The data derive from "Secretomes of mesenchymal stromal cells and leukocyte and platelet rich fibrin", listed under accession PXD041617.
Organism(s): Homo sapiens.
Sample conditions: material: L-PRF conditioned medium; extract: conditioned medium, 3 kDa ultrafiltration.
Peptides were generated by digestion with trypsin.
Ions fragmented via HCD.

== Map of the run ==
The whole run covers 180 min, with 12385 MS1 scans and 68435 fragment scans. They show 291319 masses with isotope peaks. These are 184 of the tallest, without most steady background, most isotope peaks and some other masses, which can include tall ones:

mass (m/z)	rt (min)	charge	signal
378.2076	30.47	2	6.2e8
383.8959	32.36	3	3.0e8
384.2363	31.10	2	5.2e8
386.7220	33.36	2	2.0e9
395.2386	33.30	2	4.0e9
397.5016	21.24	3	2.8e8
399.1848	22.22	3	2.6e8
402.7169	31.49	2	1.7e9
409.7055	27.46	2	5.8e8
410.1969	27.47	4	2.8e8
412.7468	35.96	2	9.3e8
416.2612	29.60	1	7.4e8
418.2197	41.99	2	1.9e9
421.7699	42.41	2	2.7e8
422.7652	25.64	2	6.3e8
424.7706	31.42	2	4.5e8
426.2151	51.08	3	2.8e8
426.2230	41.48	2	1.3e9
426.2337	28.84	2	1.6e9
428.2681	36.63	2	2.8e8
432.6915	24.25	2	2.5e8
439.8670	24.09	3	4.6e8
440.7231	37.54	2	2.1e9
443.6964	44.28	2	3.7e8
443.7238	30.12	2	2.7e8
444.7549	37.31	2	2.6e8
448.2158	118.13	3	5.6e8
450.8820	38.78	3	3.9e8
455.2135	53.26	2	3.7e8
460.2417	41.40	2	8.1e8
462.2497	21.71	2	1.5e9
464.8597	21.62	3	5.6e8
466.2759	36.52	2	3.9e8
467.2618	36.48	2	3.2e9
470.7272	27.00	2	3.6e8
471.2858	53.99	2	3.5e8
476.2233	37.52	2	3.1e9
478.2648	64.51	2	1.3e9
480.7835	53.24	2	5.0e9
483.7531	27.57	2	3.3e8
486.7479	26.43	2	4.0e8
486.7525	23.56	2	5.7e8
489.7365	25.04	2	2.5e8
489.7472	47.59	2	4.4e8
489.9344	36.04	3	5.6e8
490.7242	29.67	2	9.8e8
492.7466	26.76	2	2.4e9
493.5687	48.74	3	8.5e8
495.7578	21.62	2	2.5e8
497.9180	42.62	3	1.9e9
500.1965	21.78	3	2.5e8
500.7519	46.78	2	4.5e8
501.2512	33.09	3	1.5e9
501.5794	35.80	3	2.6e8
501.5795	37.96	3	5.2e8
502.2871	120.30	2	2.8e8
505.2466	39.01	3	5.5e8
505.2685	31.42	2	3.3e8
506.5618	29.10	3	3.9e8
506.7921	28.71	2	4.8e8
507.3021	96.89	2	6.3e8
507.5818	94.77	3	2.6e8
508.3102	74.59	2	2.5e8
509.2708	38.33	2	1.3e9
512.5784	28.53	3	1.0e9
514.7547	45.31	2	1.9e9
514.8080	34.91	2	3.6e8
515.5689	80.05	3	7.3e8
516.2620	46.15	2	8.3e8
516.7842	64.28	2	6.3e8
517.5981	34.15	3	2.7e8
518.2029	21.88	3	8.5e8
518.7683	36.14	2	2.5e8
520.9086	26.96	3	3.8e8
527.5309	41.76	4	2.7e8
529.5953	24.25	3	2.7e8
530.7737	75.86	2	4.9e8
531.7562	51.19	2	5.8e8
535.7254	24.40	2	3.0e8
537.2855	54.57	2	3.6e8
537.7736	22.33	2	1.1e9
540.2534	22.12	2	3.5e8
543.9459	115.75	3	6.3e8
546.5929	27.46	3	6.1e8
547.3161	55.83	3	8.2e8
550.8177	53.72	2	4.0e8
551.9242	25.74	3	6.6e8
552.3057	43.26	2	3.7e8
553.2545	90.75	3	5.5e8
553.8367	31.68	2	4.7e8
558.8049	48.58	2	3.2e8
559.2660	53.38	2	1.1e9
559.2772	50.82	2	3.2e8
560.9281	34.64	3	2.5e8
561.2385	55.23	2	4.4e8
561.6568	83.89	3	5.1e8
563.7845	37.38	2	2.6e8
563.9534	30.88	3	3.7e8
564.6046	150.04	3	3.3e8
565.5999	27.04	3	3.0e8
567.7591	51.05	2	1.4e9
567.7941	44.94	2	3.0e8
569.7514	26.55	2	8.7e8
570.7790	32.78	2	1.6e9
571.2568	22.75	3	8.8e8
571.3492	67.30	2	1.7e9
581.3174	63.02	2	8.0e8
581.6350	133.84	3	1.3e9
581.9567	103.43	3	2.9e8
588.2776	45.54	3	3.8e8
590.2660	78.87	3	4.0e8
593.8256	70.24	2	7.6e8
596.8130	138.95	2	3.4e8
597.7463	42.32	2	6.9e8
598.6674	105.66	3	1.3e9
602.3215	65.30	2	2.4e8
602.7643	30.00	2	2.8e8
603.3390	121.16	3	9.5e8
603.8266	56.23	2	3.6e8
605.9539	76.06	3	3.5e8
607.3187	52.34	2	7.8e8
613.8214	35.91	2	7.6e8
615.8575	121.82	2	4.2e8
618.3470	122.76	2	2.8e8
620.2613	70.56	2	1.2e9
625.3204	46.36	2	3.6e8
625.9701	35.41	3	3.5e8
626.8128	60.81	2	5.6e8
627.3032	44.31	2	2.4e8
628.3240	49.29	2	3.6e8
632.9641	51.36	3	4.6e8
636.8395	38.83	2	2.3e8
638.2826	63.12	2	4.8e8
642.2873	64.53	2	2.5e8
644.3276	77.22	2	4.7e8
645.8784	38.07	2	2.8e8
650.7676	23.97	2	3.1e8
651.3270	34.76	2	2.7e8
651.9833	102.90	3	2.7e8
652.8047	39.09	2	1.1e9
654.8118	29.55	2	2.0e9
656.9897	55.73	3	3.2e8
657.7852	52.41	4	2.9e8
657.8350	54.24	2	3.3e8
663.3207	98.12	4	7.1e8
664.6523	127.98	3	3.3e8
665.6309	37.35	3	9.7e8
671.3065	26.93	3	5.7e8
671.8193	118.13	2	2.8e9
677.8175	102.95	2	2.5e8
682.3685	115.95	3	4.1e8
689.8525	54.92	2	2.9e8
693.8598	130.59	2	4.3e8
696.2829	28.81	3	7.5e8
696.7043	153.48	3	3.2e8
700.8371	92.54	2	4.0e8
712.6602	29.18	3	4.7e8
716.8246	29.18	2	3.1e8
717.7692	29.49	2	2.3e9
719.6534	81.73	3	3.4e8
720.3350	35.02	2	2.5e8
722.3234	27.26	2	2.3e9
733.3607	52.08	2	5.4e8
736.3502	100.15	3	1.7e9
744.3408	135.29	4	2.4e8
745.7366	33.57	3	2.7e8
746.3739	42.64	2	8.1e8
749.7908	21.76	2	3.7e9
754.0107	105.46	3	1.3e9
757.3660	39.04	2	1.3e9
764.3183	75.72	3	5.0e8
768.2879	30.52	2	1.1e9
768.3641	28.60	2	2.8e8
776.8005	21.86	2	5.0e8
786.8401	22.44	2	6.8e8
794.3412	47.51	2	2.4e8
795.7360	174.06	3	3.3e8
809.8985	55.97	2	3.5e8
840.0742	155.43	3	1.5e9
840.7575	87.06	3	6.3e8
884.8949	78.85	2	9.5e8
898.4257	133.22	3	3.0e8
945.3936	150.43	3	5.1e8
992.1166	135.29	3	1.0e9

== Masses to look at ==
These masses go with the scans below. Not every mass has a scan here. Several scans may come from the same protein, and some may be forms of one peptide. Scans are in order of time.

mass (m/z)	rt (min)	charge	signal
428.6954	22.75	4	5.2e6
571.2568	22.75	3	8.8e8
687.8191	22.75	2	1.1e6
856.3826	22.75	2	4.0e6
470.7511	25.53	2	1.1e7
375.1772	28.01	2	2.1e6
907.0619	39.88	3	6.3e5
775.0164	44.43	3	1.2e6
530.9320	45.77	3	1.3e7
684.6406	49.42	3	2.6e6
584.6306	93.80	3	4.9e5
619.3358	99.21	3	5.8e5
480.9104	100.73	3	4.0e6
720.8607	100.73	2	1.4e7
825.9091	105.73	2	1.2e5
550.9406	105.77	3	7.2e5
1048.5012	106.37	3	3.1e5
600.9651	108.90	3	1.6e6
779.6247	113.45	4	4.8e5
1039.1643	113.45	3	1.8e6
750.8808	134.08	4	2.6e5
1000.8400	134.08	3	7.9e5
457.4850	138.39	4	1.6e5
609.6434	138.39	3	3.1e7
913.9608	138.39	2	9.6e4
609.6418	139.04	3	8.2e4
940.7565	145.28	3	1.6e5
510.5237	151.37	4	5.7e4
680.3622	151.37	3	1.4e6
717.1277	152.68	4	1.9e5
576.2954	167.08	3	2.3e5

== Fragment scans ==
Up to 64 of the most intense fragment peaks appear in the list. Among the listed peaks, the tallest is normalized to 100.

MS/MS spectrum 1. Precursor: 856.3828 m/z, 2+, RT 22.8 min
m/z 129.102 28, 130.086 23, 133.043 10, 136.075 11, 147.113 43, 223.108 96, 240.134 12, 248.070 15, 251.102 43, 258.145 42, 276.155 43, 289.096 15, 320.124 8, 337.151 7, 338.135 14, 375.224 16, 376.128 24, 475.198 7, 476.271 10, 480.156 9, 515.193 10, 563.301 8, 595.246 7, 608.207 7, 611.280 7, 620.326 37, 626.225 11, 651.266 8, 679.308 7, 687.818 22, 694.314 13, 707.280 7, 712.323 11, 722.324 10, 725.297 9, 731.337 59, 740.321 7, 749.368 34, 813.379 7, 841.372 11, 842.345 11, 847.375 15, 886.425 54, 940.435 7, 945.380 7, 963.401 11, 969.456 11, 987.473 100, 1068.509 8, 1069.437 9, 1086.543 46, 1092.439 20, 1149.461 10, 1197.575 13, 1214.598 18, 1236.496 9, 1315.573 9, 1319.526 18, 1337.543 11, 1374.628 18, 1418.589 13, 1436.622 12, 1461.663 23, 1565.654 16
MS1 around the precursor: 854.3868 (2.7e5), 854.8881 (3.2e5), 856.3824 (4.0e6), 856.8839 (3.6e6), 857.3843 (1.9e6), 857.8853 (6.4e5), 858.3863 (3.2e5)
Assignments:
mz,ion
147.113,y1 +K
276.155,y2 +E
375.224,y3 +V
476.271,y4 +T
563.301,y5 +S
620.326,y6 +G
749.368,y7 +E
886.425,y8 +H
987.473,y9 +T
1086.543,y10 +V
1214.598,y11 +Q
1374.628,y12 +C[+57.0215]
687.818,y12^2+
1461.663,y13 +S
731.337,y13^2+
251.102,b2 +SY
338.135,b3 +S
626.225,b5 +C[+57.0215]Q
725.297,b6 +V
963.401,b8 +TH
1092.439,b9 +E
1149.461,b10 +G
1236.496,b11 +S
1337.543,b12 +T
1436.622,b13 +V
1565.654,b14 +E
129.102,y1-18
130.086,y1-17
258.145,y2-18
969.456,y9-18
1197.575,y11-17
679.308,y12-17^2+
722.324,y13-18^2+
320.124,b3-18
480.156,b4-18
608.207,b5-18
707.280,b6-18
945.380,b8-18
1319.526,b12-18
1418.589,b13-18
223.108,a2
847.375,p-18^2+
248.070,internal SC[+57.0215]
289.096,internal C[+57.0215]Q
376.128,internal SC[+57.0215]Q
475.198,internal SC[+57.0215]QV
133.043,Imm-C(cam)
136.075,Imm-Y
Hits:
1. SYSC[+57.0215]QVTHEGSTVEK, 99%

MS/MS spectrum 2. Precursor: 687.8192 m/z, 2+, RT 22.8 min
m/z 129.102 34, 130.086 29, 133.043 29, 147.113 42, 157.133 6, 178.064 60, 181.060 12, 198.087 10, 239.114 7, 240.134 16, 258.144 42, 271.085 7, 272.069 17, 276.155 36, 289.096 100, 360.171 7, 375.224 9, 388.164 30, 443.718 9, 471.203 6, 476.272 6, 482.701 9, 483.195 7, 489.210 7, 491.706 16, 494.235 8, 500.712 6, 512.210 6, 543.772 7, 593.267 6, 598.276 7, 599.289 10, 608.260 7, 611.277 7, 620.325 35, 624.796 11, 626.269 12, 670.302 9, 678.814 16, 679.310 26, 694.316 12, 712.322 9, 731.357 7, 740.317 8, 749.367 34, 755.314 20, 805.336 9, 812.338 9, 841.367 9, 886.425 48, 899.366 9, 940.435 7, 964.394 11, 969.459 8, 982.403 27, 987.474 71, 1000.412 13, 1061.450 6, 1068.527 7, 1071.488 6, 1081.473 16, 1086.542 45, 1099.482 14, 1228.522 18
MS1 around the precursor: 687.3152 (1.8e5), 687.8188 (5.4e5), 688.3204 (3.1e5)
Relative to scan 1, this peptide measures about 337.13 Da lighter. The two peak together, so the shorter may have broken off the longer in the ion source. Shared peaks include that scan's y2, y3, y4, y6, y7, y8, y9 and y10. Shifted by that mass: that scan's b5 to 289.096 (b2 here), b6 to 388.164 (b3 here), b8 to 626.269 (b5 here), b9 to 755.314 (b6 here), b10 to 812.338 (b7 here).
Assignments:
mz,ion
147.113,y1 +K
276.155,y2 +E
375.224,y3 +V
476.272,y4 +T
620.325,y6 +GS
749.367,y7 +E
886.425,y8 +H
443.718,y8^2+
987.474,y9 +T
494.235,y9^2+
1086.542,y10 +V
543.772,y10^2+
289.096,b2 +C[+57.0215]Q
388.164,b3 +V
489.210,b4 +T
626.269,b5 +H
755.314,b6 +E
812.338,b7 +G
899.366,b8 +S
1000.412,b9 +T
500.712,b9^2+
1099.482,b10 +V
1228.522,b11 +E
129.102,y1-18
130.086,y1-17
258.144,y2-18
731.357,y7-18
969.459,y9-18
1068.527,y10-18
599.289,y11-17^2+
271.085,b2-18
272.069,b2-17
471.203,b4-18
608.260,b5-18
982.403,b9-18
491.706,b9-18^2+
1081.473,b10-18
133.043,a1
360.171,a3
598.276,a5
1071.488,a10
678.814,p-18^2+
679.310,p-17^2+
239.114,internal TH
Hits:
1. C[+57.0215]QVTHEGSTVEK, 99%

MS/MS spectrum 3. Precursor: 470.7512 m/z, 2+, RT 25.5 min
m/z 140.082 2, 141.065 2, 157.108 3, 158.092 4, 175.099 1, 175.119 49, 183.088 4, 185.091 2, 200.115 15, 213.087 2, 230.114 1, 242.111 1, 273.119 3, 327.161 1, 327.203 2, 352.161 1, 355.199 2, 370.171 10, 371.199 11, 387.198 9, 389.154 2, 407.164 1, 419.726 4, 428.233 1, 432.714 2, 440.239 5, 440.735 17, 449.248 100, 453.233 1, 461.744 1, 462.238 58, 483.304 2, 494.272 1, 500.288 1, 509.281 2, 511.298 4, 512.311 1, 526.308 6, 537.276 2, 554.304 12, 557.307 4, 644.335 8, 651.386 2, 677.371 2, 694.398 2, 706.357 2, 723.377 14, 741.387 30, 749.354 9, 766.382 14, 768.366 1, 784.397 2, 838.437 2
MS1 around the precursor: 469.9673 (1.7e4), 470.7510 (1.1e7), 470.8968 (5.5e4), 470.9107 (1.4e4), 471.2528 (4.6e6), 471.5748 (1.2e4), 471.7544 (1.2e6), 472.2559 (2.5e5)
Assignments:
mz,ion
175.119,y1 +R
387.198,y3 +PD
500.288,y4 +I
557.307,y5 +G
644.335,y6 +S
741.387,y7 +P
371.199,y7^2+
200.115,b1 +[+43.0058]-R
554.304,b5
766.382,b7 +PD
157.108,y1-18
158.092,y1-17
273.119,y2-17
370.171,y3-17
723.377,y7-18
537.276,b5-17
749.354,b7-17
526.308,a5
461.744,p-18^2+
462.238,p-17^2+
185.091,internal PS
213.087,internal PD
355.199,internal PSGI
Hits:
1. [+43.0058]-RPSGIPDR, 85%
2. something else, 15%

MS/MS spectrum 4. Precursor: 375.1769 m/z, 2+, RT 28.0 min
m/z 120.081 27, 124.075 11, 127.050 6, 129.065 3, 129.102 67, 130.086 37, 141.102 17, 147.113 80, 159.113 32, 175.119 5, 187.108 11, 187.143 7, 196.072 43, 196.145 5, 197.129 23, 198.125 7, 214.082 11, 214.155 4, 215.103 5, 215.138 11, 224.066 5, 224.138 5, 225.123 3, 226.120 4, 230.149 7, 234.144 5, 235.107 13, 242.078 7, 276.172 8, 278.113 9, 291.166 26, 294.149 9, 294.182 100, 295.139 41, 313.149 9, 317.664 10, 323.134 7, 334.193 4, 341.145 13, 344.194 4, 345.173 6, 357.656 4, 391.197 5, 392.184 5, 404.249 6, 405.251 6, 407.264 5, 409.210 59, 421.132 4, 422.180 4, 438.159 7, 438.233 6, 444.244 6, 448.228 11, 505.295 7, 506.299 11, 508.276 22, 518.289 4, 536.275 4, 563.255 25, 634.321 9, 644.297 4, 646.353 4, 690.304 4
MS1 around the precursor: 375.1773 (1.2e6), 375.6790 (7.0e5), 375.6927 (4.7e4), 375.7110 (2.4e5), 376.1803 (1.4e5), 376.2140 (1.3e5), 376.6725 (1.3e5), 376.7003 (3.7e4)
Assignments:
mz,ion
147.113,y1 +K
294.182,y2 +F
409.210,y3 +D
129.065,b2 +GA
341.145,b4 +DP
129.102,y1-18
130.086,y1-17
276.172,y2-18
391.197,y3-18
392.184,y3-17
323.134,b4-18
438.159,b5-18
313.149,a4
120.081,Imm-F
Hits:
1. GADPDFK, 80%
2. something else, 20%

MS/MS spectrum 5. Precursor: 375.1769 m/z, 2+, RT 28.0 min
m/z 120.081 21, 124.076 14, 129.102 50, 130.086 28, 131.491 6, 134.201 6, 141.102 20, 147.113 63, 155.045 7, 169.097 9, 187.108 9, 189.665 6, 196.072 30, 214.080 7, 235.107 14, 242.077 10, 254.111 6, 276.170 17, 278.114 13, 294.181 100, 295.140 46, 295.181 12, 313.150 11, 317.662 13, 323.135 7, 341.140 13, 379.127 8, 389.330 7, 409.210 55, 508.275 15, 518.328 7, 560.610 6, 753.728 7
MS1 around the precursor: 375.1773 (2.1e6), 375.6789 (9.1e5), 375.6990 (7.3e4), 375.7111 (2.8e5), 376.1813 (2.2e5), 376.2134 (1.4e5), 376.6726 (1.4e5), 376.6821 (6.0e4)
Assignments:
mz,ion
147.113,y1 +K
294.181,y2 +F
409.210,y3 +D
341.140,b4
129.102,y1-18
130.086,y1-17
276.170,y2-18
323.135,b4-18
313.150,a4
120.081,Imm-F
Hits:
1. GADPDFK, 80%
2. something else, 20%

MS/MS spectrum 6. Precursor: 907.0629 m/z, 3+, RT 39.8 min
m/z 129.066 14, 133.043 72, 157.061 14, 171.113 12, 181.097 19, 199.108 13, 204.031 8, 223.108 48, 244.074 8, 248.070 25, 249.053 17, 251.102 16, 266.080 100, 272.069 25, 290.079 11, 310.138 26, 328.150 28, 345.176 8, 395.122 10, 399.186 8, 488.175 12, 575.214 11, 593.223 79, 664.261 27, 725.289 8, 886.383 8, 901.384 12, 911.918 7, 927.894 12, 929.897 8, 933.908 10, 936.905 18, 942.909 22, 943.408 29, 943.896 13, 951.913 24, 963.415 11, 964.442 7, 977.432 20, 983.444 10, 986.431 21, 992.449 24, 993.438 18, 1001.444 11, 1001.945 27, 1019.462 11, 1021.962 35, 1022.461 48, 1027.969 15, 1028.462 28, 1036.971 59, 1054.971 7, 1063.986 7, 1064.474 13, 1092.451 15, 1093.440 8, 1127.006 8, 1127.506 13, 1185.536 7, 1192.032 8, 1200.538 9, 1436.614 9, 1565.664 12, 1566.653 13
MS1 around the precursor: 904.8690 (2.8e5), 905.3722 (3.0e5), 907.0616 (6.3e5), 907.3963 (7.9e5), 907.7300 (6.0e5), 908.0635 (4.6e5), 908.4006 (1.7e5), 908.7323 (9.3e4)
Assignments:
mz,ion
266.080,y2 +C[+57.0215]S
395.122,y3 +E
593.223,y5 +PT
664.261,y6 +A
251.102,b2 +SY
725.289,b6
963.415,b8 +TH
1092.451,b9 +E
1436.614,b13
1565.664,b14 +E
1028.462,b17^2+ +K[+162.0528]TV
1063.986,b18^2+ +A
248.070,y2-18
575.214,y5-18
1019.462,b17-18^2+
1054.971,b18-18^2+
223.108,a2
310.138,a3
901.384,p-17^3+
328.150,internal PTE
345.176,internal GSTV
399.186,internal APTE
133.043,Imm-C(cam)
Hits:
1. SYSC[+57.0215]QVTHEGSTVEK[+162.0528]TVAPTEC[+57.0215]S, 40%
2. something else, 60%

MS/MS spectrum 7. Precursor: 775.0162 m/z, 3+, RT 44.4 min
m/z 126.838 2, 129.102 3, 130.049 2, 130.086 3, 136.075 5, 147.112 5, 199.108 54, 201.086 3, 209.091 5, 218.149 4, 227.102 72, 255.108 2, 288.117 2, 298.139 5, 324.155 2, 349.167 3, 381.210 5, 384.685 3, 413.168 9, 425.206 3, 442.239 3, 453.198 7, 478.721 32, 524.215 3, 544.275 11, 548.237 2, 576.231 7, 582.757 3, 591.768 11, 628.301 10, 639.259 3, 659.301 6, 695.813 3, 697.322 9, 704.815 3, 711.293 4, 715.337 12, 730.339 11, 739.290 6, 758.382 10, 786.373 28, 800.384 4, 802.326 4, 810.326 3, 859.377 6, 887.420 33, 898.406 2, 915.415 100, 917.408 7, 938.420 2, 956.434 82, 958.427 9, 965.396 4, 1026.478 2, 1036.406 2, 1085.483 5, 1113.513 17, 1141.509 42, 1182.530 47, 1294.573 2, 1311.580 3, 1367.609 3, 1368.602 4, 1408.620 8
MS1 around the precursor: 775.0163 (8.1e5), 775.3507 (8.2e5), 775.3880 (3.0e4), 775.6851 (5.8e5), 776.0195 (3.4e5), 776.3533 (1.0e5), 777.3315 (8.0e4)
Assignments:
mz,ion
147.112,y1 +K
218.149,y2 +A
381.210,y3 +Y
544.275,y4 +Y
659.301,y5 +D
730.339,y6 +A
859.377,y7 +E
956.434,y8 +P
478.721,y8^2+
1085.483,y9 +E
1182.530,y10 +P
591.768,y10^2+
1311.580,y11 +E
1408.620,y12 +P
704.815,y12^2+
442.239,b4
628.301,b6 +GE
715.337,b7 +S
786.373,b8 +A
915.415,b9 +E
1141.509,b11 +PE
1367.609,b13 +PE
129.102,y1-18
130.086,y1-17
938.420,y8-18
582.757,y10-18^2+
695.813,y12-18^2+
255.108,b2-17
697.322,b7-18
349.167,b7-18^2+
384.685,b8-18^2+
758.382,a8
887.420,a9
1113.513,a11
199.108,internal EP-28
201.086,internal AE
209.091,internal EP-18
227.102,internal EP
288.117,internal ESA
298.139,internal AEP
324.155,internal PEP
413.168,internal PEAD
453.198,internal EPEP
576.231,internal PEADY
639.259,internal PEPEAD
739.290,internal PEADYY
136.075,Imm-Y
1368.602,b13 isotope
Hits:
1. DRVAGESAEPEPEPEADYYAK, 99%

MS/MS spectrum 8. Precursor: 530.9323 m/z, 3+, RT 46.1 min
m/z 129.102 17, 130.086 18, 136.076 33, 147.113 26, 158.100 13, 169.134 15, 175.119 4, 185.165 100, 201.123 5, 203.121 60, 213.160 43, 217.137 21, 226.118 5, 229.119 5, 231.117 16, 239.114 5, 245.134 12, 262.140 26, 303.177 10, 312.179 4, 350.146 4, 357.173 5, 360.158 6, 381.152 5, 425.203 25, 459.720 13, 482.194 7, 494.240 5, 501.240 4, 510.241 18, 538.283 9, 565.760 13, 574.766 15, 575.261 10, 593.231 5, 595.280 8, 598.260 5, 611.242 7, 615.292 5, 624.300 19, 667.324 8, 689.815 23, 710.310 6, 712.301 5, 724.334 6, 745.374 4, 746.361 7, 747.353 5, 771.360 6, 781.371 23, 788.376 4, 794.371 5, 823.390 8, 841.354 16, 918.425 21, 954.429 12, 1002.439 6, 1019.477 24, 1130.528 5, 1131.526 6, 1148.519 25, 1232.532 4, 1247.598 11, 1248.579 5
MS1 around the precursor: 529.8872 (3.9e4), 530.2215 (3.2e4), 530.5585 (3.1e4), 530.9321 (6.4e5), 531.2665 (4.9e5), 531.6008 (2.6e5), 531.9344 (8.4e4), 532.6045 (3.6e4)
Assignments:
mz,ion
147.113,y1 +K
262.140,y2 +D
425.203,y3 +Y
538.283,y4 +I
667.324,y5 +E
781.371,y6 +N
918.425,y7 +H
459.720,y7^2+
1019.477,y8 +T
510.241,y8^2+
1148.519,y9 +E
574.766,y9^2+
1247.598,y10 +V
624.300,y10^2+
689.815,y11^2+ +M
746.361,y12^2+ +L
213.160,b2 +VL
129.102,y1-18
130.086,y1-17
501.240,y8-18^2+
565.760,y9-18^2+
615.292,y10-18^2+
185.165,a2
201.123,internal VE-28
203.121,internal MV-28
229.119,internal VE
231.117,internal MV
239.114,internal TH
360.158,internal MVE
381.152,internal HNE
136.076,Imm-Y
Hits:
1. VLMVETHNEIYDK, 99%

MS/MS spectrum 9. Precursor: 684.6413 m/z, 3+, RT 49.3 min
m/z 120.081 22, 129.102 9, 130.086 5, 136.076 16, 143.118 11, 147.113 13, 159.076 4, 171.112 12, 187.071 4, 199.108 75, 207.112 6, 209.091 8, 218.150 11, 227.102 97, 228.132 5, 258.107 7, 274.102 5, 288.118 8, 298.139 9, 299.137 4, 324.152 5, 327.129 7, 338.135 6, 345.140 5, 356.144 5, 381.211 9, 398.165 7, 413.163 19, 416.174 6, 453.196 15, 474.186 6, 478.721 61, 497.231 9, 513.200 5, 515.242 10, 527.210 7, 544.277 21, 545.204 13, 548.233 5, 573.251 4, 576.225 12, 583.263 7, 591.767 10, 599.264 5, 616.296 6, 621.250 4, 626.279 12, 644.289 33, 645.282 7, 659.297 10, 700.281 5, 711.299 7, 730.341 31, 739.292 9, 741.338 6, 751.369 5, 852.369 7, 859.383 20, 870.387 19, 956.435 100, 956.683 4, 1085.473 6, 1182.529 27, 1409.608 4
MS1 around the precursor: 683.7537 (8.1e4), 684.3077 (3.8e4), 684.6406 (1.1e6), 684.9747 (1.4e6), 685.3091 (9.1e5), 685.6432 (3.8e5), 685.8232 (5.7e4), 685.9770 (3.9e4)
Relative to scan 7, the neutral mass is about 271.12 Da lighter. The peaks in common include scan 7's y5, y6, y7, y8, y8^2+, y9, y10 and y10^2+. Shifted by that mass: that scan's b4 to 171.112 (b2 here), b8 to 515.242 (b6 here), b9 to 644.289 (b7 here), b11 to 870.387 (b9 here).
Assignments:
mz,ion
147.113,y1 +K
218.150,y2 +A
381.211,y3 +Y
544.277,y4 +Y
659.297,y5 +D
730.341,y6 +A
859.383,y7 +E
956.435,y8 +P
478.721,y8^2+
1085.473,y9 +E
1182.529,y10 +P
591.767,y10^2+
171.112,b2 +VA
228.132,b3 +G
515.242,b6 +ESA
644.289,b7 +E
741.338,b8 +P
870.387,b9 +E
129.102,y1-18
130.086,y1-17
583.263,y10-17^2+
497.231,b6-18
626.279,b7-18
852.369,b9-18
143.118,a2
616.296,a7
159.076,internal SA
187.071,internal GE
199.108,internal EP-28
209.091,internal EP-18
227.102,internal EP
258.107,internal AGE
274.102,internal GES
288.118,internal ESA
298.139,internal AEP
324.152,internal PEP
338.135,internal EPE-18
345.140,internal AGES
356.144,internal EPE
413.163,internal PEAD
453.196,internal EPEP
513.200,internal ADYY
576.225,internal PEADY
739.292,internal PEADYY
136.076,Imm-Y
Hits:
1. VAGESAEPEPEPEADYYAK, 99%

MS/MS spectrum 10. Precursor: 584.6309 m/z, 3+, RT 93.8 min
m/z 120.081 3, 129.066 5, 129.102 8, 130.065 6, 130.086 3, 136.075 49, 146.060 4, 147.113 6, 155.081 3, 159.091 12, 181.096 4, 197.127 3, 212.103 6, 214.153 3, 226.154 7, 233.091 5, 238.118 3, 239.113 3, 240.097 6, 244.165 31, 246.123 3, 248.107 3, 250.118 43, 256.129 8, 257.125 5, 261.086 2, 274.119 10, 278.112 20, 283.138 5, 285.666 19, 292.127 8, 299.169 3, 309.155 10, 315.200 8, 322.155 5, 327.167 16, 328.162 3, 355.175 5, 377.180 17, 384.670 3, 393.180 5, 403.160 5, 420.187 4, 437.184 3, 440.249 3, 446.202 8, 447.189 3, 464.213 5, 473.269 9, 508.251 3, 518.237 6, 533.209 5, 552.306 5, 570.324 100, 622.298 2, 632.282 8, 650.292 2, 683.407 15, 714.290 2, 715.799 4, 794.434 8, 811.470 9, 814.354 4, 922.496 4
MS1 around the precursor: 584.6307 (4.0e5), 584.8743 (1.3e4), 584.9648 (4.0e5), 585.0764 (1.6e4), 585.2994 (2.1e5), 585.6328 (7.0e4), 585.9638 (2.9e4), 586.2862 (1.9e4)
Assignments:
mz,ion
147.113,y1 +K
244.165,y2 +P
315.200,y3 +A
473.269,y5 +GT
570.324,y6 +P
285.666,y6^2+
683.407,y7 +L
811.470,y8 +Q
278.112,b2 +NY
377.180,b3 +V
464.213,b4 +S
650.292,b5 +W
129.102,y1-18
130.086,y1-17
226.154,y2-18
552.306,y6-18
794.434,y8-17
922.496,y9-17
261.086,b2-17
446.202,b4-18
447.189,b4-17
632.282,b5-18
250.118,a2
622.298,a5
155.081,internal PG
238.118,internal PGT-18
246.123,internal SW-28
256.129,internal PGT
257.125,internal QQ
274.119,internal SW
292.127,internal YQ
327.167,internal PGTA
420.187,internal YQQ
437.184,internal SWY
136.075,Imm-Y
159.091,Imm-W
Hits:
1. NYVSWYQQLPGTAPK, 99%

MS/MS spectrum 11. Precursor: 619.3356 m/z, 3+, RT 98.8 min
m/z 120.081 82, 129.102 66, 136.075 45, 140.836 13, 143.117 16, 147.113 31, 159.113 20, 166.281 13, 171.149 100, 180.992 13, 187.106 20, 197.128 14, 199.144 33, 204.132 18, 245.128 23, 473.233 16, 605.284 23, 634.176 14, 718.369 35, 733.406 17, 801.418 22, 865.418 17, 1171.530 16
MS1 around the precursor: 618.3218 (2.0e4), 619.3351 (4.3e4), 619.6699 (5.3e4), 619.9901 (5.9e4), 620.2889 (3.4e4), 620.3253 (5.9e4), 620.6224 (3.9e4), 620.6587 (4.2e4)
Assignments: nothing assigned
Hits: no peptide assigned

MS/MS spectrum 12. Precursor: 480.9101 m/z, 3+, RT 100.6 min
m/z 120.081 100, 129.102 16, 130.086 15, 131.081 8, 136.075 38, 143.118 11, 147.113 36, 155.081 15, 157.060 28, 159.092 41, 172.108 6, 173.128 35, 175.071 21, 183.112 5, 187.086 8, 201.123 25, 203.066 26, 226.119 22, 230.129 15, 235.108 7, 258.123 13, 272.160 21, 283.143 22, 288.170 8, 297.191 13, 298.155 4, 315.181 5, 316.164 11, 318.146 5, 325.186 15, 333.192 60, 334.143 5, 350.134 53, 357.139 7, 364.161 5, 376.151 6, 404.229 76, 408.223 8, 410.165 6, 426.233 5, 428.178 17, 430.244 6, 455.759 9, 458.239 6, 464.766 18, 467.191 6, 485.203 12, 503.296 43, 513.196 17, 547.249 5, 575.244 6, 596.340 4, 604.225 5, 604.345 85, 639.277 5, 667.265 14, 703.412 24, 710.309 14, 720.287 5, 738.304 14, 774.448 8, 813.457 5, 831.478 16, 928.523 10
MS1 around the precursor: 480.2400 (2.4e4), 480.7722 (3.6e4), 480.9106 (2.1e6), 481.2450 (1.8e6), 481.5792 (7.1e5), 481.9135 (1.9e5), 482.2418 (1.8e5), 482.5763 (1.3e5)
Assignments:
mz,ion
147.113,y1 +K
333.192,y2 +W
404.229,y3 +A
503.296,y4 +V
604.345,y5 +T
703.412,y6 +V
774.448,y7 +A
831.478,y8 +G
928.523,y9 +P
464.766,y9^2+
203.066,b2 +SD
350.134,b3 +F
513.196,b4 +Y
667.265,b6 +PG
738.304,b7 +A
129.102,y1-18
130.086,y1-17
315.181,y2-18
316.164,y2-17
813.457,y8-18
455.759,y9-18^2+
175.071,a2
485.203,a4
639.277,a6
710.309,a7
155.081,internal PG
173.128,internal VT-28
183.112,internal VT-18
201.123,internal VT
226.119,internal PGA
230.129,internal AW-28
258.123,internal AW
272.160,internal AVT
318.146,internal YPG
325.186,internal PGAV
426.233,internal PGAVT
458.239,internal TVAW
120.081,Imm-F
136.075,Imm-Y
159.092,Imm-W
Hits:
1. SDFYPGAVTVAWK, 99%

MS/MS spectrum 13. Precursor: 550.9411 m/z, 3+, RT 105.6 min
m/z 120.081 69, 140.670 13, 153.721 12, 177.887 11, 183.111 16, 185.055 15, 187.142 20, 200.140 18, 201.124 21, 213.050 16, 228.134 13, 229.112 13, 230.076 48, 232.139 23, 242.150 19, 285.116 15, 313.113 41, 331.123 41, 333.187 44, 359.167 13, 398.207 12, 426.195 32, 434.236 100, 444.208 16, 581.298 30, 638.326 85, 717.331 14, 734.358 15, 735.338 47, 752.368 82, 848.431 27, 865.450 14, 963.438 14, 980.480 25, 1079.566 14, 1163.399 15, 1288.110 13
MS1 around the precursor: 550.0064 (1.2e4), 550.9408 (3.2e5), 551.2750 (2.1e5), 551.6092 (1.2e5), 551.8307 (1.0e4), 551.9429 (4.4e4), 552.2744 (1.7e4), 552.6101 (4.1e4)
Assignments:
mz,ion
232.139,y2 +GR
333.187,y3 +T
434.236,y4 +T
581.298,y5 +F
638.326,y6 +G
752.368,y7 +N
865.450,y8 +I
980.480,y9 +D
230.076,b2 +DN
331.123,b3 +T
444.208,b4 +L
734.358,y7-18
735.338,y7-17
848.431,y8-17
963.438,y9-17
213.050,b2-17
313.113,b3-18
426.195,b4-18
200.140,internal QV-28
228.134,internal QV
242.150,internal LQ
120.081,Imm-F
Hits:
1. DNTLQVDINGFTTGR, 99%

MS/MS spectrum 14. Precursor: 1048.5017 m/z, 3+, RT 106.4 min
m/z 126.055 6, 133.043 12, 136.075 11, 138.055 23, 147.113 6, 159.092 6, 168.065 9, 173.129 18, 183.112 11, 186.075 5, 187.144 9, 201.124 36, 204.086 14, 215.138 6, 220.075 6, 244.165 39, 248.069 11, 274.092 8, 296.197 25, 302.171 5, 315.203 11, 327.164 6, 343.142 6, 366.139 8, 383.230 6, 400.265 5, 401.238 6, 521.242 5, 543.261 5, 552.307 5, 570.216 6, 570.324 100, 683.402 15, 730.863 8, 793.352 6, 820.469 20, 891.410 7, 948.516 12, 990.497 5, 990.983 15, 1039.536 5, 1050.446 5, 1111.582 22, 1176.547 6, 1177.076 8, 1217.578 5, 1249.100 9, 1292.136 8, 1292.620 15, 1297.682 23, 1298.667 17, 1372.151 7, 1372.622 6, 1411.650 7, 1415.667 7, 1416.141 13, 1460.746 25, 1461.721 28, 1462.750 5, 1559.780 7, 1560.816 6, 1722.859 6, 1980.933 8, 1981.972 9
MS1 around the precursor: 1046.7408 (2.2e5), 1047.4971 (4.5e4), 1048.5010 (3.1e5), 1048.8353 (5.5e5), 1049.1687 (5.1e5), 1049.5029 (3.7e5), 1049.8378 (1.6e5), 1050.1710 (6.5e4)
Assignments:
mz,ion
147.113,y1 +K
244.165,y2 +P
315.203,y3 +A
570.324,y6 +PGT
683.402,y7 +L
201.124,b2 +VT
401.238,b4 +IS
552.307,y6-18
183.112,b2-18
296.197,b3-18
383.230,b4-18
543.261,b5-18
173.129,a2
187.144,internal TI-28
215.138,internal TI
220.075,internal SC[+57.0215]-28
248.069,internal SC[+57.0215]
302.171,internal TIS
327.164,internal PGTA
133.043,Imm-C(cam)
136.075,Imm-Y
159.092,Imm-W
Hits:
1. VTISC[+57.0215]SGSS[+27.9949]SNIGNNYVSWYQQLPGTAPK, 10%
2. VTISC[+57.0215]SGSSS[+27.9949]NIGNNYVSWYQQLPGTAPK, 10%
3. VTISC[+57.0215]SGSSSNIGNNYVS[+27.9949]WYQQLPGTAPK, 10%
4. VTISC[+57.0215]S[+27.9949]GSSSNIGNNYVSWYQQLPGTAPK, 5%
5. something else, 65%
Positional isomers that this scan does not fully resolve.

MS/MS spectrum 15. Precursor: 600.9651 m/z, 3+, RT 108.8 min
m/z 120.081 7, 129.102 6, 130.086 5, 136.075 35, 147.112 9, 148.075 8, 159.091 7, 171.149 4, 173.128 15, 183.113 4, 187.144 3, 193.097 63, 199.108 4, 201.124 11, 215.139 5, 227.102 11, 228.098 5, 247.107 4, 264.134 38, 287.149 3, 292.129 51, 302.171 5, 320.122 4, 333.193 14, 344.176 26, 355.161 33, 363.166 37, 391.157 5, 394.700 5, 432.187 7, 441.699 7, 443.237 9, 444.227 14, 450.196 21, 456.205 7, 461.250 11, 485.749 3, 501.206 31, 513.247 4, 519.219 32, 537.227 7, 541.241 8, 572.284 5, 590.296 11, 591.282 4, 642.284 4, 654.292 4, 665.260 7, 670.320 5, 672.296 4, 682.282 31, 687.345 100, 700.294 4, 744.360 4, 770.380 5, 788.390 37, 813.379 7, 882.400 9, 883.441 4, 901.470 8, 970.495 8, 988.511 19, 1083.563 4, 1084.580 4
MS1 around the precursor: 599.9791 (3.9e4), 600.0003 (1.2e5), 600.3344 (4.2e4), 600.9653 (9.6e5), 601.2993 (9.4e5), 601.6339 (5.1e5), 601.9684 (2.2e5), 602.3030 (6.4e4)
Assignments:
mz,ion
147.112,y1 +K
333.193,y2 +W
461.250,y3 +Q
590.296,y4 +E
687.345,y5 +P
344.176,y5^2+
788.390,y6 +T
394.700,y6^2+
901.470,y7 +L
988.511,y8 +S
292.129,b2 +[+57.0215]-YA
363.166,b3 +A
450.196,b4 +S
537.227,b5 +S
700.294,b6 +Y
813.379,b7 +L
129.102,y1-18
130.086,y1-17
443.237,y3-18
444.227,y3-17
572.284,y4-18
670.320,y5-17
770.380,y6-18
970.495,y8-18
485.749,y8-18^2+
1084.580,y9-17
432.187,b4-18
519.219,b5-18
682.282,b6-18
882.400,b8-18
193.097,a1
264.134,a2
672.296,a6
173.128,internal LS-28
183.113,internal LS-18
187.144,internal LT-28
199.108,internal TP
201.124,internal LS
215.139,internal LT
227.102,internal PE
302.171,internal SLT
355.161,internal PEQ
456.205,internal TPEQ
541.241,internal PEQW
136.075,Imm-Y
159.091,Imm-W
Hits:
1. [+57.0215]-YAASSYLSLTPEQWK, 75%
2. something else, 25%

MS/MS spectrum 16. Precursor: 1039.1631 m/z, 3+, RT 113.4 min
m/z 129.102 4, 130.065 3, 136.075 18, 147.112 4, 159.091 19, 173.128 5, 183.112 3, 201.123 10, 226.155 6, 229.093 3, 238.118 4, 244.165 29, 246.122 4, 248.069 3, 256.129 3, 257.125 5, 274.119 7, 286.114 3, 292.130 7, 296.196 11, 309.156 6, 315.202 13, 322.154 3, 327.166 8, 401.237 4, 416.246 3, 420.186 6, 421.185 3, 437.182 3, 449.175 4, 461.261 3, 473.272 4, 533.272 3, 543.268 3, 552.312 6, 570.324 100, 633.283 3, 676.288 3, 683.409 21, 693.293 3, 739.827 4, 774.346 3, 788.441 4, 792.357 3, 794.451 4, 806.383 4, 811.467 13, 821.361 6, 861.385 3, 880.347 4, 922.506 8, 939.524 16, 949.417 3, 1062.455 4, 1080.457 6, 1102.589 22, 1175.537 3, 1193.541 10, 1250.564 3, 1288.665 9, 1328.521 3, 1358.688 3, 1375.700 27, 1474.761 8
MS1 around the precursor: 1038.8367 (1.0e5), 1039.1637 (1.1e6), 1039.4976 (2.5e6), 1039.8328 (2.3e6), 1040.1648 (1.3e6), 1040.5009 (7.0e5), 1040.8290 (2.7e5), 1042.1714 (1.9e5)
Compared with scan 10, this peptide measures about 1363.60 Da heavier. Recurring here: scan 10's y1, y2, y3, y5, y6, y7 and y8.
Assignments:
mz,ion
147.112,y1 +K
244.165,y2 +P
315.202,y3 +A
416.246,y4 +T
473.272,y5 +G
570.324,y6 +P
683.409,y7 +L
811.467,y8 +Q
939.524,y9 +Q
1102.589,y10 +Y
1288.665,y11 +W
1375.700,y12 +S
1474.761,y13 +V
201.123,b2 +VT
401.237,b4 +IS
792.357,b8
1080.457,b11 +SSN
1193.541,b12 +I
1250.564,b13 +G
129.102,y1-18
226.155,y2-18
552.312,y6-18
922.506,y9-17
461.261,y9-18^2+
183.112,b2-18
296.196,b3-18
774.346,b8-18
861.385,b9-18
1062.455,b11-18
1175.537,b12-18
173.128,a2
229.093,internal NN
238.118,internal PGT-18
246.122,internal SW-28
248.069,internal SC[+57.0215]
256.129,internal PGT
257.125,internal QQ
274.119,internal SW
286.114,internal GNN
292.130,internal YQ
327.166,internal PGTA
420.186,internal YQQ
437.182,internal SWY
449.175,internal GNNY
533.272,internal YQQL
136.075,Imm-Y
159.091,Imm-W
Hits:
1. VTISC[+57.0215]SGSSSNIGNNYVSWYQQLPGTAPK, 99%

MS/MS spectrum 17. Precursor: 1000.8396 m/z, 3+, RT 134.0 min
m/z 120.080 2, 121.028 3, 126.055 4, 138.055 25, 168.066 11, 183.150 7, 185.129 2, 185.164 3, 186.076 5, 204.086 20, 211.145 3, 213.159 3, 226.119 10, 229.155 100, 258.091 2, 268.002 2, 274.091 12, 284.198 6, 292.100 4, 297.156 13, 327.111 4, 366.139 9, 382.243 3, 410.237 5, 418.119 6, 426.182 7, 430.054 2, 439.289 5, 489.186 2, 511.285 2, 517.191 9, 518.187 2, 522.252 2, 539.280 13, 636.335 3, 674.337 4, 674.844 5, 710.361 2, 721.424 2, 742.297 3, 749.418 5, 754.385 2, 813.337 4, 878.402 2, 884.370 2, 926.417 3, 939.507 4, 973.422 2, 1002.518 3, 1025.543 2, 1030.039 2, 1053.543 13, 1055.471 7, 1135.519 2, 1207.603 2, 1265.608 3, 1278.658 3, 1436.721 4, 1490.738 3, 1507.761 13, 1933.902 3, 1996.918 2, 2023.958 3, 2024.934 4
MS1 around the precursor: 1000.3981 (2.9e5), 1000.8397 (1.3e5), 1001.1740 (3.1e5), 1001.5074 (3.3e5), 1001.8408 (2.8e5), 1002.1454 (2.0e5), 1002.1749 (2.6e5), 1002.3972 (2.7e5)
Assignments:
mz,ion
229.155,y2 +PI
439.289,y4 +PL
213.159,b2 +VL
284.198,b3 +A
939.507,b8
1053.543,b9 +N
1207.603,b11 +PG
1278.658,b12 +A
1436.721,b14 +SA
1507.761,b15 +A
754.385,b15^2+
2023.958,b19
211.145,y2-18
674.337,b13-18^2+
674.844,b13-17^2+
710.361,b14-17^2+
1490.738,b15-17
185.164,a2
185.129,internal LA
226.119,internal PQ
258.091,internal PC[+57.0215]
297.156,internal PQA
410.237,internal PQAL
418.119,internal PC[+57.0215]C[+57.0215]
517.191,internal PC[+57.0215]C[+57.0215]V
539.280,internal PQALE
636.335,internal PQALEP
742.297,internal PC[+57.0215]C[+57.0215]VPQ
Hits:
1. VLALYNQHNPGASAAPC[+57.0215]C[+57.0215]VPQALEPLPI, 90%

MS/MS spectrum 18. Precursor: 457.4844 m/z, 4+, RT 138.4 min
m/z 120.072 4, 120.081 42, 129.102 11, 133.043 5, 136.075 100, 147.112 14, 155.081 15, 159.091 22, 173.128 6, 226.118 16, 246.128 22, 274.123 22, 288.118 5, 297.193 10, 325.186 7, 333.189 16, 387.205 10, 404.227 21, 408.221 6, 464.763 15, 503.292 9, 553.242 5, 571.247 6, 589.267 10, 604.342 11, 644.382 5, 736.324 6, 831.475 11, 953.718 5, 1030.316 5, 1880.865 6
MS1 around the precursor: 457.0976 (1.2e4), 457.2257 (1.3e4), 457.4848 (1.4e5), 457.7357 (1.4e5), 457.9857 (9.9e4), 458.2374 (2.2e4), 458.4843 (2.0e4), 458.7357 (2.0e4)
Compared with scan 12, the neutral mass is about 386.20 Da heavier. Shared peaks include that scan's y1, y2, y3, y4, y5, y8 and y9^2+. Shifted by that mass: scan 12's b2 to 589.267 (b5 here), b3 to 736.324 (b6 here).
Assignments:
mz,ion
147.112,y1 +K
333.189,y2 +W
404.227,y3 +A
503.292,y4 +V
604.342,y5 +T
831.475,y8 +GAV
464.763,y9^2+ +P
274.123,b2 +C[+57.0215]L
387.205,b3 +I
589.267,b5 +SD
736.324,b6 +F
129.102,y1-18
571.247,b5-18
133.043,a1
246.128,a2
155.081,internal PG
226.118,internal PGA
325.186,internal PGAV
120.081,Imm-F
136.075,Imm-Y
159.091,Imm-W
Hits:
1. C[+57.0215]LISDFYPGAVTVAWK, 99%

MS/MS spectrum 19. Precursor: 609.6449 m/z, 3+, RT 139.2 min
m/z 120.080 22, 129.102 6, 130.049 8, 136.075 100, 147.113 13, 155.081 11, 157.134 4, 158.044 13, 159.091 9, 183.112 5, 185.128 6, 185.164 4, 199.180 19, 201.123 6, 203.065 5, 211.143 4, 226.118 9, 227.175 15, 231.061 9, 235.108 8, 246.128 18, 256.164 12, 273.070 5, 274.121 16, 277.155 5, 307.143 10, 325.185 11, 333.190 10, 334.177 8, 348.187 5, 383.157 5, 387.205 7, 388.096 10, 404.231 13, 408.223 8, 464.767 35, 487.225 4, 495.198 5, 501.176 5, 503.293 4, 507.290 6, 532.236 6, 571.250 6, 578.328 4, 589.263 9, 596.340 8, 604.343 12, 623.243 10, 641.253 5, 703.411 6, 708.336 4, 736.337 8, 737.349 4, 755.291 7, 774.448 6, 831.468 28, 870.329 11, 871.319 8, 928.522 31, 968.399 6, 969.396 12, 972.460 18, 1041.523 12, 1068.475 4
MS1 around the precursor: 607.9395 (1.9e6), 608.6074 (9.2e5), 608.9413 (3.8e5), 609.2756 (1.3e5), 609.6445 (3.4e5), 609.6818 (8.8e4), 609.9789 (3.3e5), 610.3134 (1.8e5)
Same neutral mass as scan 18, at another charge. The peaks in common include that scan's b6, y1, y2, y3, y4, y5, y8 and y9^2+.
Assignments:
mz,ion
147.113,y1 +K
333.190,y2 +W
404.231,y3 +A
503.293,y4 +V
604.343,y5 +T
703.411,y6 +V
774.448,y7 +A
831.468,y8 +G
928.522,y9 +P
464.767,y9^2+
274.121,b2 +C[+57.0215]L
387.205,b3 +I
589.263,b5 +SD
736.337,b6 +F
129.102,y1-18
571.250,b5-18
246.128,a2
708.336,a6
155.081,internal PG
183.112,internal IS-18
199.180,internal LI-28
201.123,internal IS
203.065,internal SD
226.118,internal PGA
227.175,internal LI
325.185,internal PGAV
120.080,Imm-F
136.075,Imm-Y
159.091,Imm-W
Hits:
1. C[+57.0215]LISDFYPGAVTVAWK, 99%

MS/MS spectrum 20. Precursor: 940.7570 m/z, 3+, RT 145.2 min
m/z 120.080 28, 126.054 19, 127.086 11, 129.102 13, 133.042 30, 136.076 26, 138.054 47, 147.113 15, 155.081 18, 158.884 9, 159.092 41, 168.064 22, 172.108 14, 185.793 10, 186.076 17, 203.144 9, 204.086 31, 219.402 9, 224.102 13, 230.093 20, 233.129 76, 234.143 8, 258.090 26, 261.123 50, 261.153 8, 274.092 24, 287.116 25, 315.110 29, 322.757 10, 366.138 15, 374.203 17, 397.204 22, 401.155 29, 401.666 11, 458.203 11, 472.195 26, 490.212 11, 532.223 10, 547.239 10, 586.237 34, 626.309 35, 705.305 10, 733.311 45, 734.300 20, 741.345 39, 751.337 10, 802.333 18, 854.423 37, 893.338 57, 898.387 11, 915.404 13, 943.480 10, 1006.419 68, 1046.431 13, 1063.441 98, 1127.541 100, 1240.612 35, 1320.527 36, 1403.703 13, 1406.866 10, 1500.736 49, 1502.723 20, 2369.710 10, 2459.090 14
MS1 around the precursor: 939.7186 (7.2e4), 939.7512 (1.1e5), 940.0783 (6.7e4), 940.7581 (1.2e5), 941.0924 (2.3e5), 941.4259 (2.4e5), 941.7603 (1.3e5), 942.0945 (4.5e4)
Assignments:
mz,ion
147.113,y1 +K
234.143,y2 +S
397.204,y3 +Y
626.309,y5 +TQ
741.345,y6 +D
854.423,y7 +L
1127.541,y9 +WS
1240.612,y10 +I
1403.703,y11 +Y
1500.736,y12 +P
401.155,b3 +[+43.0058]-GYH
472.195,b4 +A
586.237,b5 +N
733.311,b6 +F
893.338,b7 +C[+57.0215]
1006.419,b8 +L
1063.441,b9 +G
532.223,b9^2+
1320.527,b11 +PC[+57.0215]
129.102,y1-18
1046.431,b9-17
705.305,a6
127.086,internal GP-28
155.081,internal GP
233.129,internal PY-28
258.090,internal PC[+57.0215]
261.123,internal PY
315.110,internal GPC[+57.0215]
120.080,Imm-F
133.042,Imm-C(cam)
136.076,Imm-Y
159.092,Imm-W
Hits:
1. [+43.0058]-GYHANFC[+57.0215]LGPC[+57.0215]PYIWSLDTQYSK, 80%
2. something else, 20%

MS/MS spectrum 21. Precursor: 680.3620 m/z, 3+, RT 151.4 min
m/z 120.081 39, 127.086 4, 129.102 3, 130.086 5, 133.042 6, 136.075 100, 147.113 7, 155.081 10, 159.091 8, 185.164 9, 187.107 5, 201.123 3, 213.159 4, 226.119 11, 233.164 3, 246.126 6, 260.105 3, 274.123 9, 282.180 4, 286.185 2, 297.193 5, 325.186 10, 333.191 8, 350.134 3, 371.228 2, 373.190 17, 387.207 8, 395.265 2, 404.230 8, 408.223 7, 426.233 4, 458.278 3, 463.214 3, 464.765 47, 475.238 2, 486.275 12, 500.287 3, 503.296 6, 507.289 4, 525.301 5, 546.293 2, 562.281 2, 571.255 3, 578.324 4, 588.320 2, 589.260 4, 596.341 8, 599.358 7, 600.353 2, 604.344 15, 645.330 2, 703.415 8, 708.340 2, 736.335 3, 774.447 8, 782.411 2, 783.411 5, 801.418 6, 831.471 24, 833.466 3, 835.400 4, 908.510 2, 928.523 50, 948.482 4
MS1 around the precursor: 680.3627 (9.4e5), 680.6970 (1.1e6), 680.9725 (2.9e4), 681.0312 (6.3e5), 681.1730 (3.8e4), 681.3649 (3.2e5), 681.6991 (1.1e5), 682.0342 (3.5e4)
Compared with scan 19, the neutral mass is about 212.15 Da heavier. Shared peaks include scan 19's y3, y4, y5, y6, y7, y8, y9 and y9^2+. Shifted by that mass: scan 19's b2 to 486.275 (b4 here), b3 to 599.358 (b5 here), b5 to 801.418 (b7 here), b6 to 948.482 (b8 here).
Assignments:
mz,ion
147.113,y1 +K
333.191,y2 +W
404.230,y3 +A
503.296,y4 +V
604.344,y5 +T
703.415,y6 +V
774.447,y7 +A
831.471,y8 +G
928.523,y9 +P
464.765,y9^2+
546.293,y10^2+ +Y
213.159,b2 +LV
373.190,b3 +C[+57.0215]
486.275,b4 +L
599.358,b5 +I
801.418,b7 +SD
948.482,b8 +F
129.102,y1-18
130.086,y1-17
387.207,y3-17
783.411,b7-18
185.164,a2
458.278,a4
127.086,internal PG-28
155.081,internal PG
201.123,internal IS
226.119,internal PGA
246.126,internal C[+57.0215]L-28
260.105,internal VC[+57.0215]
274.123,internal C[+57.0215]L
325.186,internal PGAV
350.134,internal SDF
371.228,internal AVTV
426.233,internal PGAVT
463.214,internal ISDF
525.301,internal PGAVTV
120.081,Imm-F
133.042,Imm-C(cam)
136.075,Imm-Y
159.091,Imm-W
Hits:
1. LVC[+57.0215]LISDFYPGAVTVAWK, 99%

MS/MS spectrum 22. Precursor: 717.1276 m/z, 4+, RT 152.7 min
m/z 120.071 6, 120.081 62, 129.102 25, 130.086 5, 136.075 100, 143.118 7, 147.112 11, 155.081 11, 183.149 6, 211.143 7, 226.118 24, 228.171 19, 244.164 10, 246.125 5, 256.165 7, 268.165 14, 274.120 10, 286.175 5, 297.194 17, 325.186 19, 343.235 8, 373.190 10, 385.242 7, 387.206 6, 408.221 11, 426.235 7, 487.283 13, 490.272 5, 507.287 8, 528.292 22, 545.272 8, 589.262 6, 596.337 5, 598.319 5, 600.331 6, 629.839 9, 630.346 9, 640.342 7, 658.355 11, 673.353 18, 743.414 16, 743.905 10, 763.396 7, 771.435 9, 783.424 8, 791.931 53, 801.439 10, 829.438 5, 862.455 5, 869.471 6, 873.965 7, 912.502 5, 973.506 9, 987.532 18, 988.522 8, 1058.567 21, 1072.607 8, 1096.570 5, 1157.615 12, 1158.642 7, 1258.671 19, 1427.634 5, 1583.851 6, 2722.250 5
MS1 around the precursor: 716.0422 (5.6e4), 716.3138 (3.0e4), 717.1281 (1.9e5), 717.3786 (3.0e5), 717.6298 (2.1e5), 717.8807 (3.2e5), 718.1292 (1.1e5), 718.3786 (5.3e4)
Assignments:
mz,ion
147.112,y1 +K
343.235,y3 +PV
487.283,y5 +GS
673.353,y7 +AD
801.439,y8 +K
987.532,y9 +W
1058.567,y10 +A
1157.615,y11 +V
1258.671,y12 +T
629.839,y12^2+
743.414,y15^2+ +GAV
791.931,y16^2+ +P
528.292,y16^3+
286.175,b3 +ATL
385.242,b4 +V
545.272,b5 +C[+57.0215]
658.355,b6 +L
771.435,b7 +I
973.506,b9 +SD
129.102,y1-18
130.086,y1-17
228.171,y2-18
783.424,y8-18
155.081,b2-18
268.165,b3-18
640.342,b6-18
226.118,internal PGA
246.125,internal C[+57.0215]L-28
274.120,internal C[+57.0215]L
325.186,internal PGAV
373.190,internal LVC[+57.0215]
387.206,internal C[+57.0215]LI
426.235,internal PGAVT
120.081,Imm-F
136.075,Imm-Y
630.346,y12^2+ isotope
Hits:
1. ATLVC[+57.0215]LISDFYPGAVTVAWKADGSPVK, 99%

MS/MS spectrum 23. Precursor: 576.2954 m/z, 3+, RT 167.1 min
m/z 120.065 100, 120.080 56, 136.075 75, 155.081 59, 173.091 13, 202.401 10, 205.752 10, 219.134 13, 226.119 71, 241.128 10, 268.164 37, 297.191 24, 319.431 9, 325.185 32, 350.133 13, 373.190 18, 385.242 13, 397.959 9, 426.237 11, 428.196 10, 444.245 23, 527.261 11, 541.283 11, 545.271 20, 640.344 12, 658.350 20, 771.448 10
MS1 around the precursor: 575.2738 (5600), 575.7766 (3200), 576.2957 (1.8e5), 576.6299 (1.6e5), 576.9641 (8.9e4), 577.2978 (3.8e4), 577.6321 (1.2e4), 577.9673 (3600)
Relative to scan 22, the neutral mass is about 1138.62 Da lighter. The peaks in common include scan 22's b4, b5, b6 and b7.
Assignments:
mz,ion
120.065,y1 +T
219.134,y2 +V
444.245,y5 +PGA
173.091,b2 +AT
385.242,b4 +LV
545.271,b5 +C[+57.0215]
658.350,b6 +L
771.448,b7 +I
426.237,y5-18
155.081,b2-18
268.164,b3-18
527.261,b5-18
640.344,b6-18
226.119,internal PGA
325.185,internal PGAV
350.133,internal SDF
373.190,internal LVC[+57.0215]
120.080,Imm-F
136.075,Imm-Y
Hits:
1. ATLVC[+57.0215]LISDFYPGAVT, 99%

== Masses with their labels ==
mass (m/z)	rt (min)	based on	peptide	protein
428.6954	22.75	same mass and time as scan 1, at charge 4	SYSC[+57.0215]QVTHEGSTVEK	Immunoglobulin lambda-1 light chain (P0DOX8) (or a close relative)
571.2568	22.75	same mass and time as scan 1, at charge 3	SYSC[+57.0215]QVTHEGSTVEK	Immunoglobulin lambda-1 light chain (P0DOX8) (or a close relative)
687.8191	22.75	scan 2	C[+57.0215]QVTHEGSTVEK	Immunoglobulin lambda-1 light chain (P0DOX8) (or a close relative)
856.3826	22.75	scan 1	SYSC[+57.0215]QVTHEGSTVEK	Immunoglobulin lambda-1 light chain (P0DOX8) (or a close relative)
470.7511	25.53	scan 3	[+43.0058]-RPSGIPDR	IGLV1-51 (or a close relative)
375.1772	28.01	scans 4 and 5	GADPDFK (uncertain)	DIAPH1, if the peptide is right
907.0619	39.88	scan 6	SYSC[+57.0215]QVTHEGSTVEK[+162.0528]TVAPTEC[+57.0215]S (only a guess)	Immunoglobulin lambda-1 light chain (P0DOX8) (or a close relative), if the peptide is right
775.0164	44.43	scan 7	DRVAGESAEPEPEPEADYYAK	TGFB1
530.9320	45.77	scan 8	VLMVETHNEIYDK	TGFB1
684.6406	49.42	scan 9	VAGESAEPEPEPEADYYAK	TGFB1
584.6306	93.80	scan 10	NYVSWYQQLPGTAPK	IGLV1-51
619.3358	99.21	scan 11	unknown	-
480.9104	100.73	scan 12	SDFYPGAVTVAWK	Immunoglobulin lambda-1 light chain (P0DOX8) (or a close relative)
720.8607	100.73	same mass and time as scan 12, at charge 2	SDFYPGAVTVAWK	Immunoglobulin lambda-1 light chain (P0DOX8) (or a close relative)
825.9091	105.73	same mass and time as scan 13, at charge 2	DNTLQVDINGFTTGR	TGFB1
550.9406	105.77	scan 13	DNTLQVDINGFTTGR	TGFB1
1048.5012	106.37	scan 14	VTISC[+57.0215]SGSS[+27.9949]SNIGNNYVSWYQQLPGTAPK (only a guess)	IGLV1-51, if the peptide is right
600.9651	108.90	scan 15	[+57.0215]-YAASSYLSLTPEQWK (uncertain)	Immunoglobulin lambda-1 light chain (P0DOX8) (or a close relative), if the peptide is right
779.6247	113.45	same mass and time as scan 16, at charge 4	VTISC[+57.0215]SGSSSNIGNNYVSWYQQLPGTAPK	IGLV1-51
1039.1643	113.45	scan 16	VTISC[+57.0215]SGSSSNIGNNYVSWYQQLPGTAPK	IGLV1-51
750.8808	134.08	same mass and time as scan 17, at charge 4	VLALYNQHNPGASAAPC[+57.0215]C[+57.0215]VPQALEPLPI	TGFB1
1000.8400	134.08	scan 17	VLALYNQHNPGASAAPC[+57.0215]C[+57.0215]VPQALEPLPI	TGFB1
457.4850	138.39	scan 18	C[+57.0215]LISDFYPGAVTVAWK	Immunoglobulin lambda-1 light chain (P0DOX8) (or a close relative)
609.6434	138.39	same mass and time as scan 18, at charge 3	C[+57.0215]LISDFYPGAVTVAWK	Immunoglobulin lambda-1 light chain (P0DOX8) (or a close relative)
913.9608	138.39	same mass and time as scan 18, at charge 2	C[+57.0215]LISDFYPGAVTVAWK	Immunoglobulin lambda-1 light chain (P0DOX8) (or a close relative)
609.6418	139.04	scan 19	C[+57.0215]LISDFYPGAVTVAWK	Immunoglobulin lambda-1 light chain (P0DOX8) (or a close relative)
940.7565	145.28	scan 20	[+43.0058]-GYHANFC[+57.0215]LGPC[+57.0215]PYIWSLDTQYSK (uncertain)	TGFB1, if the peptide is right
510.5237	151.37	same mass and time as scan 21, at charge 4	LVC[+57.0215]LISDFYPGAVTVAWK	Immunoglobulin lambda-1 light chain (P0DOX8) (or a close relative)
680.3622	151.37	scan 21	LVC[+57.0215]LISDFYPGAVTVAWK	Immunoglobulin lambda-1 light chain (P0DOX8) (or a close relative)
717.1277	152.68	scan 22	ATLVC[+57.0215]LISDFYPGAVTVAWKADGSPVK	Immunoglobulin lambda-1 light chain (P0DOX8) (or a close relative)
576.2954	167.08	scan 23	ATLVC[+57.0215]LISDFYPGAVT	Immunoglobulin lambda-1 light chain (P0DOX8) (or a close relative)

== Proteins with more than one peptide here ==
- Scans 1, 2, 12, 18, 19, 21, 22 and 23: 7 peptides of Immunoglobulin lambda-1 light chain (P0DOX8). These scans cover residues 134-160 and 194-208 of its 216 residues. Each could also come from a close relative. Scans 6 and 15 may belong here too.
- Scans 3, 10 and 16: 3 peptides of Immunoglobulin lambda variable 1-51 (IGLV1-51, P01701). These scans cover residues 37-65 and 74-81 of its 117 residues. 1 of the peptides could also come from a close relative. Scan 14 may belong here too.
- Scans 7, 8, 9, 13 and 17: 5 peptides of Transforming growth factor beta-1 proprotein (TGFB1, P01137). These scans cover residues 86-106, 111-123, 229-243 and 339-366 of its 390 residues. Scan 20 may belong here too.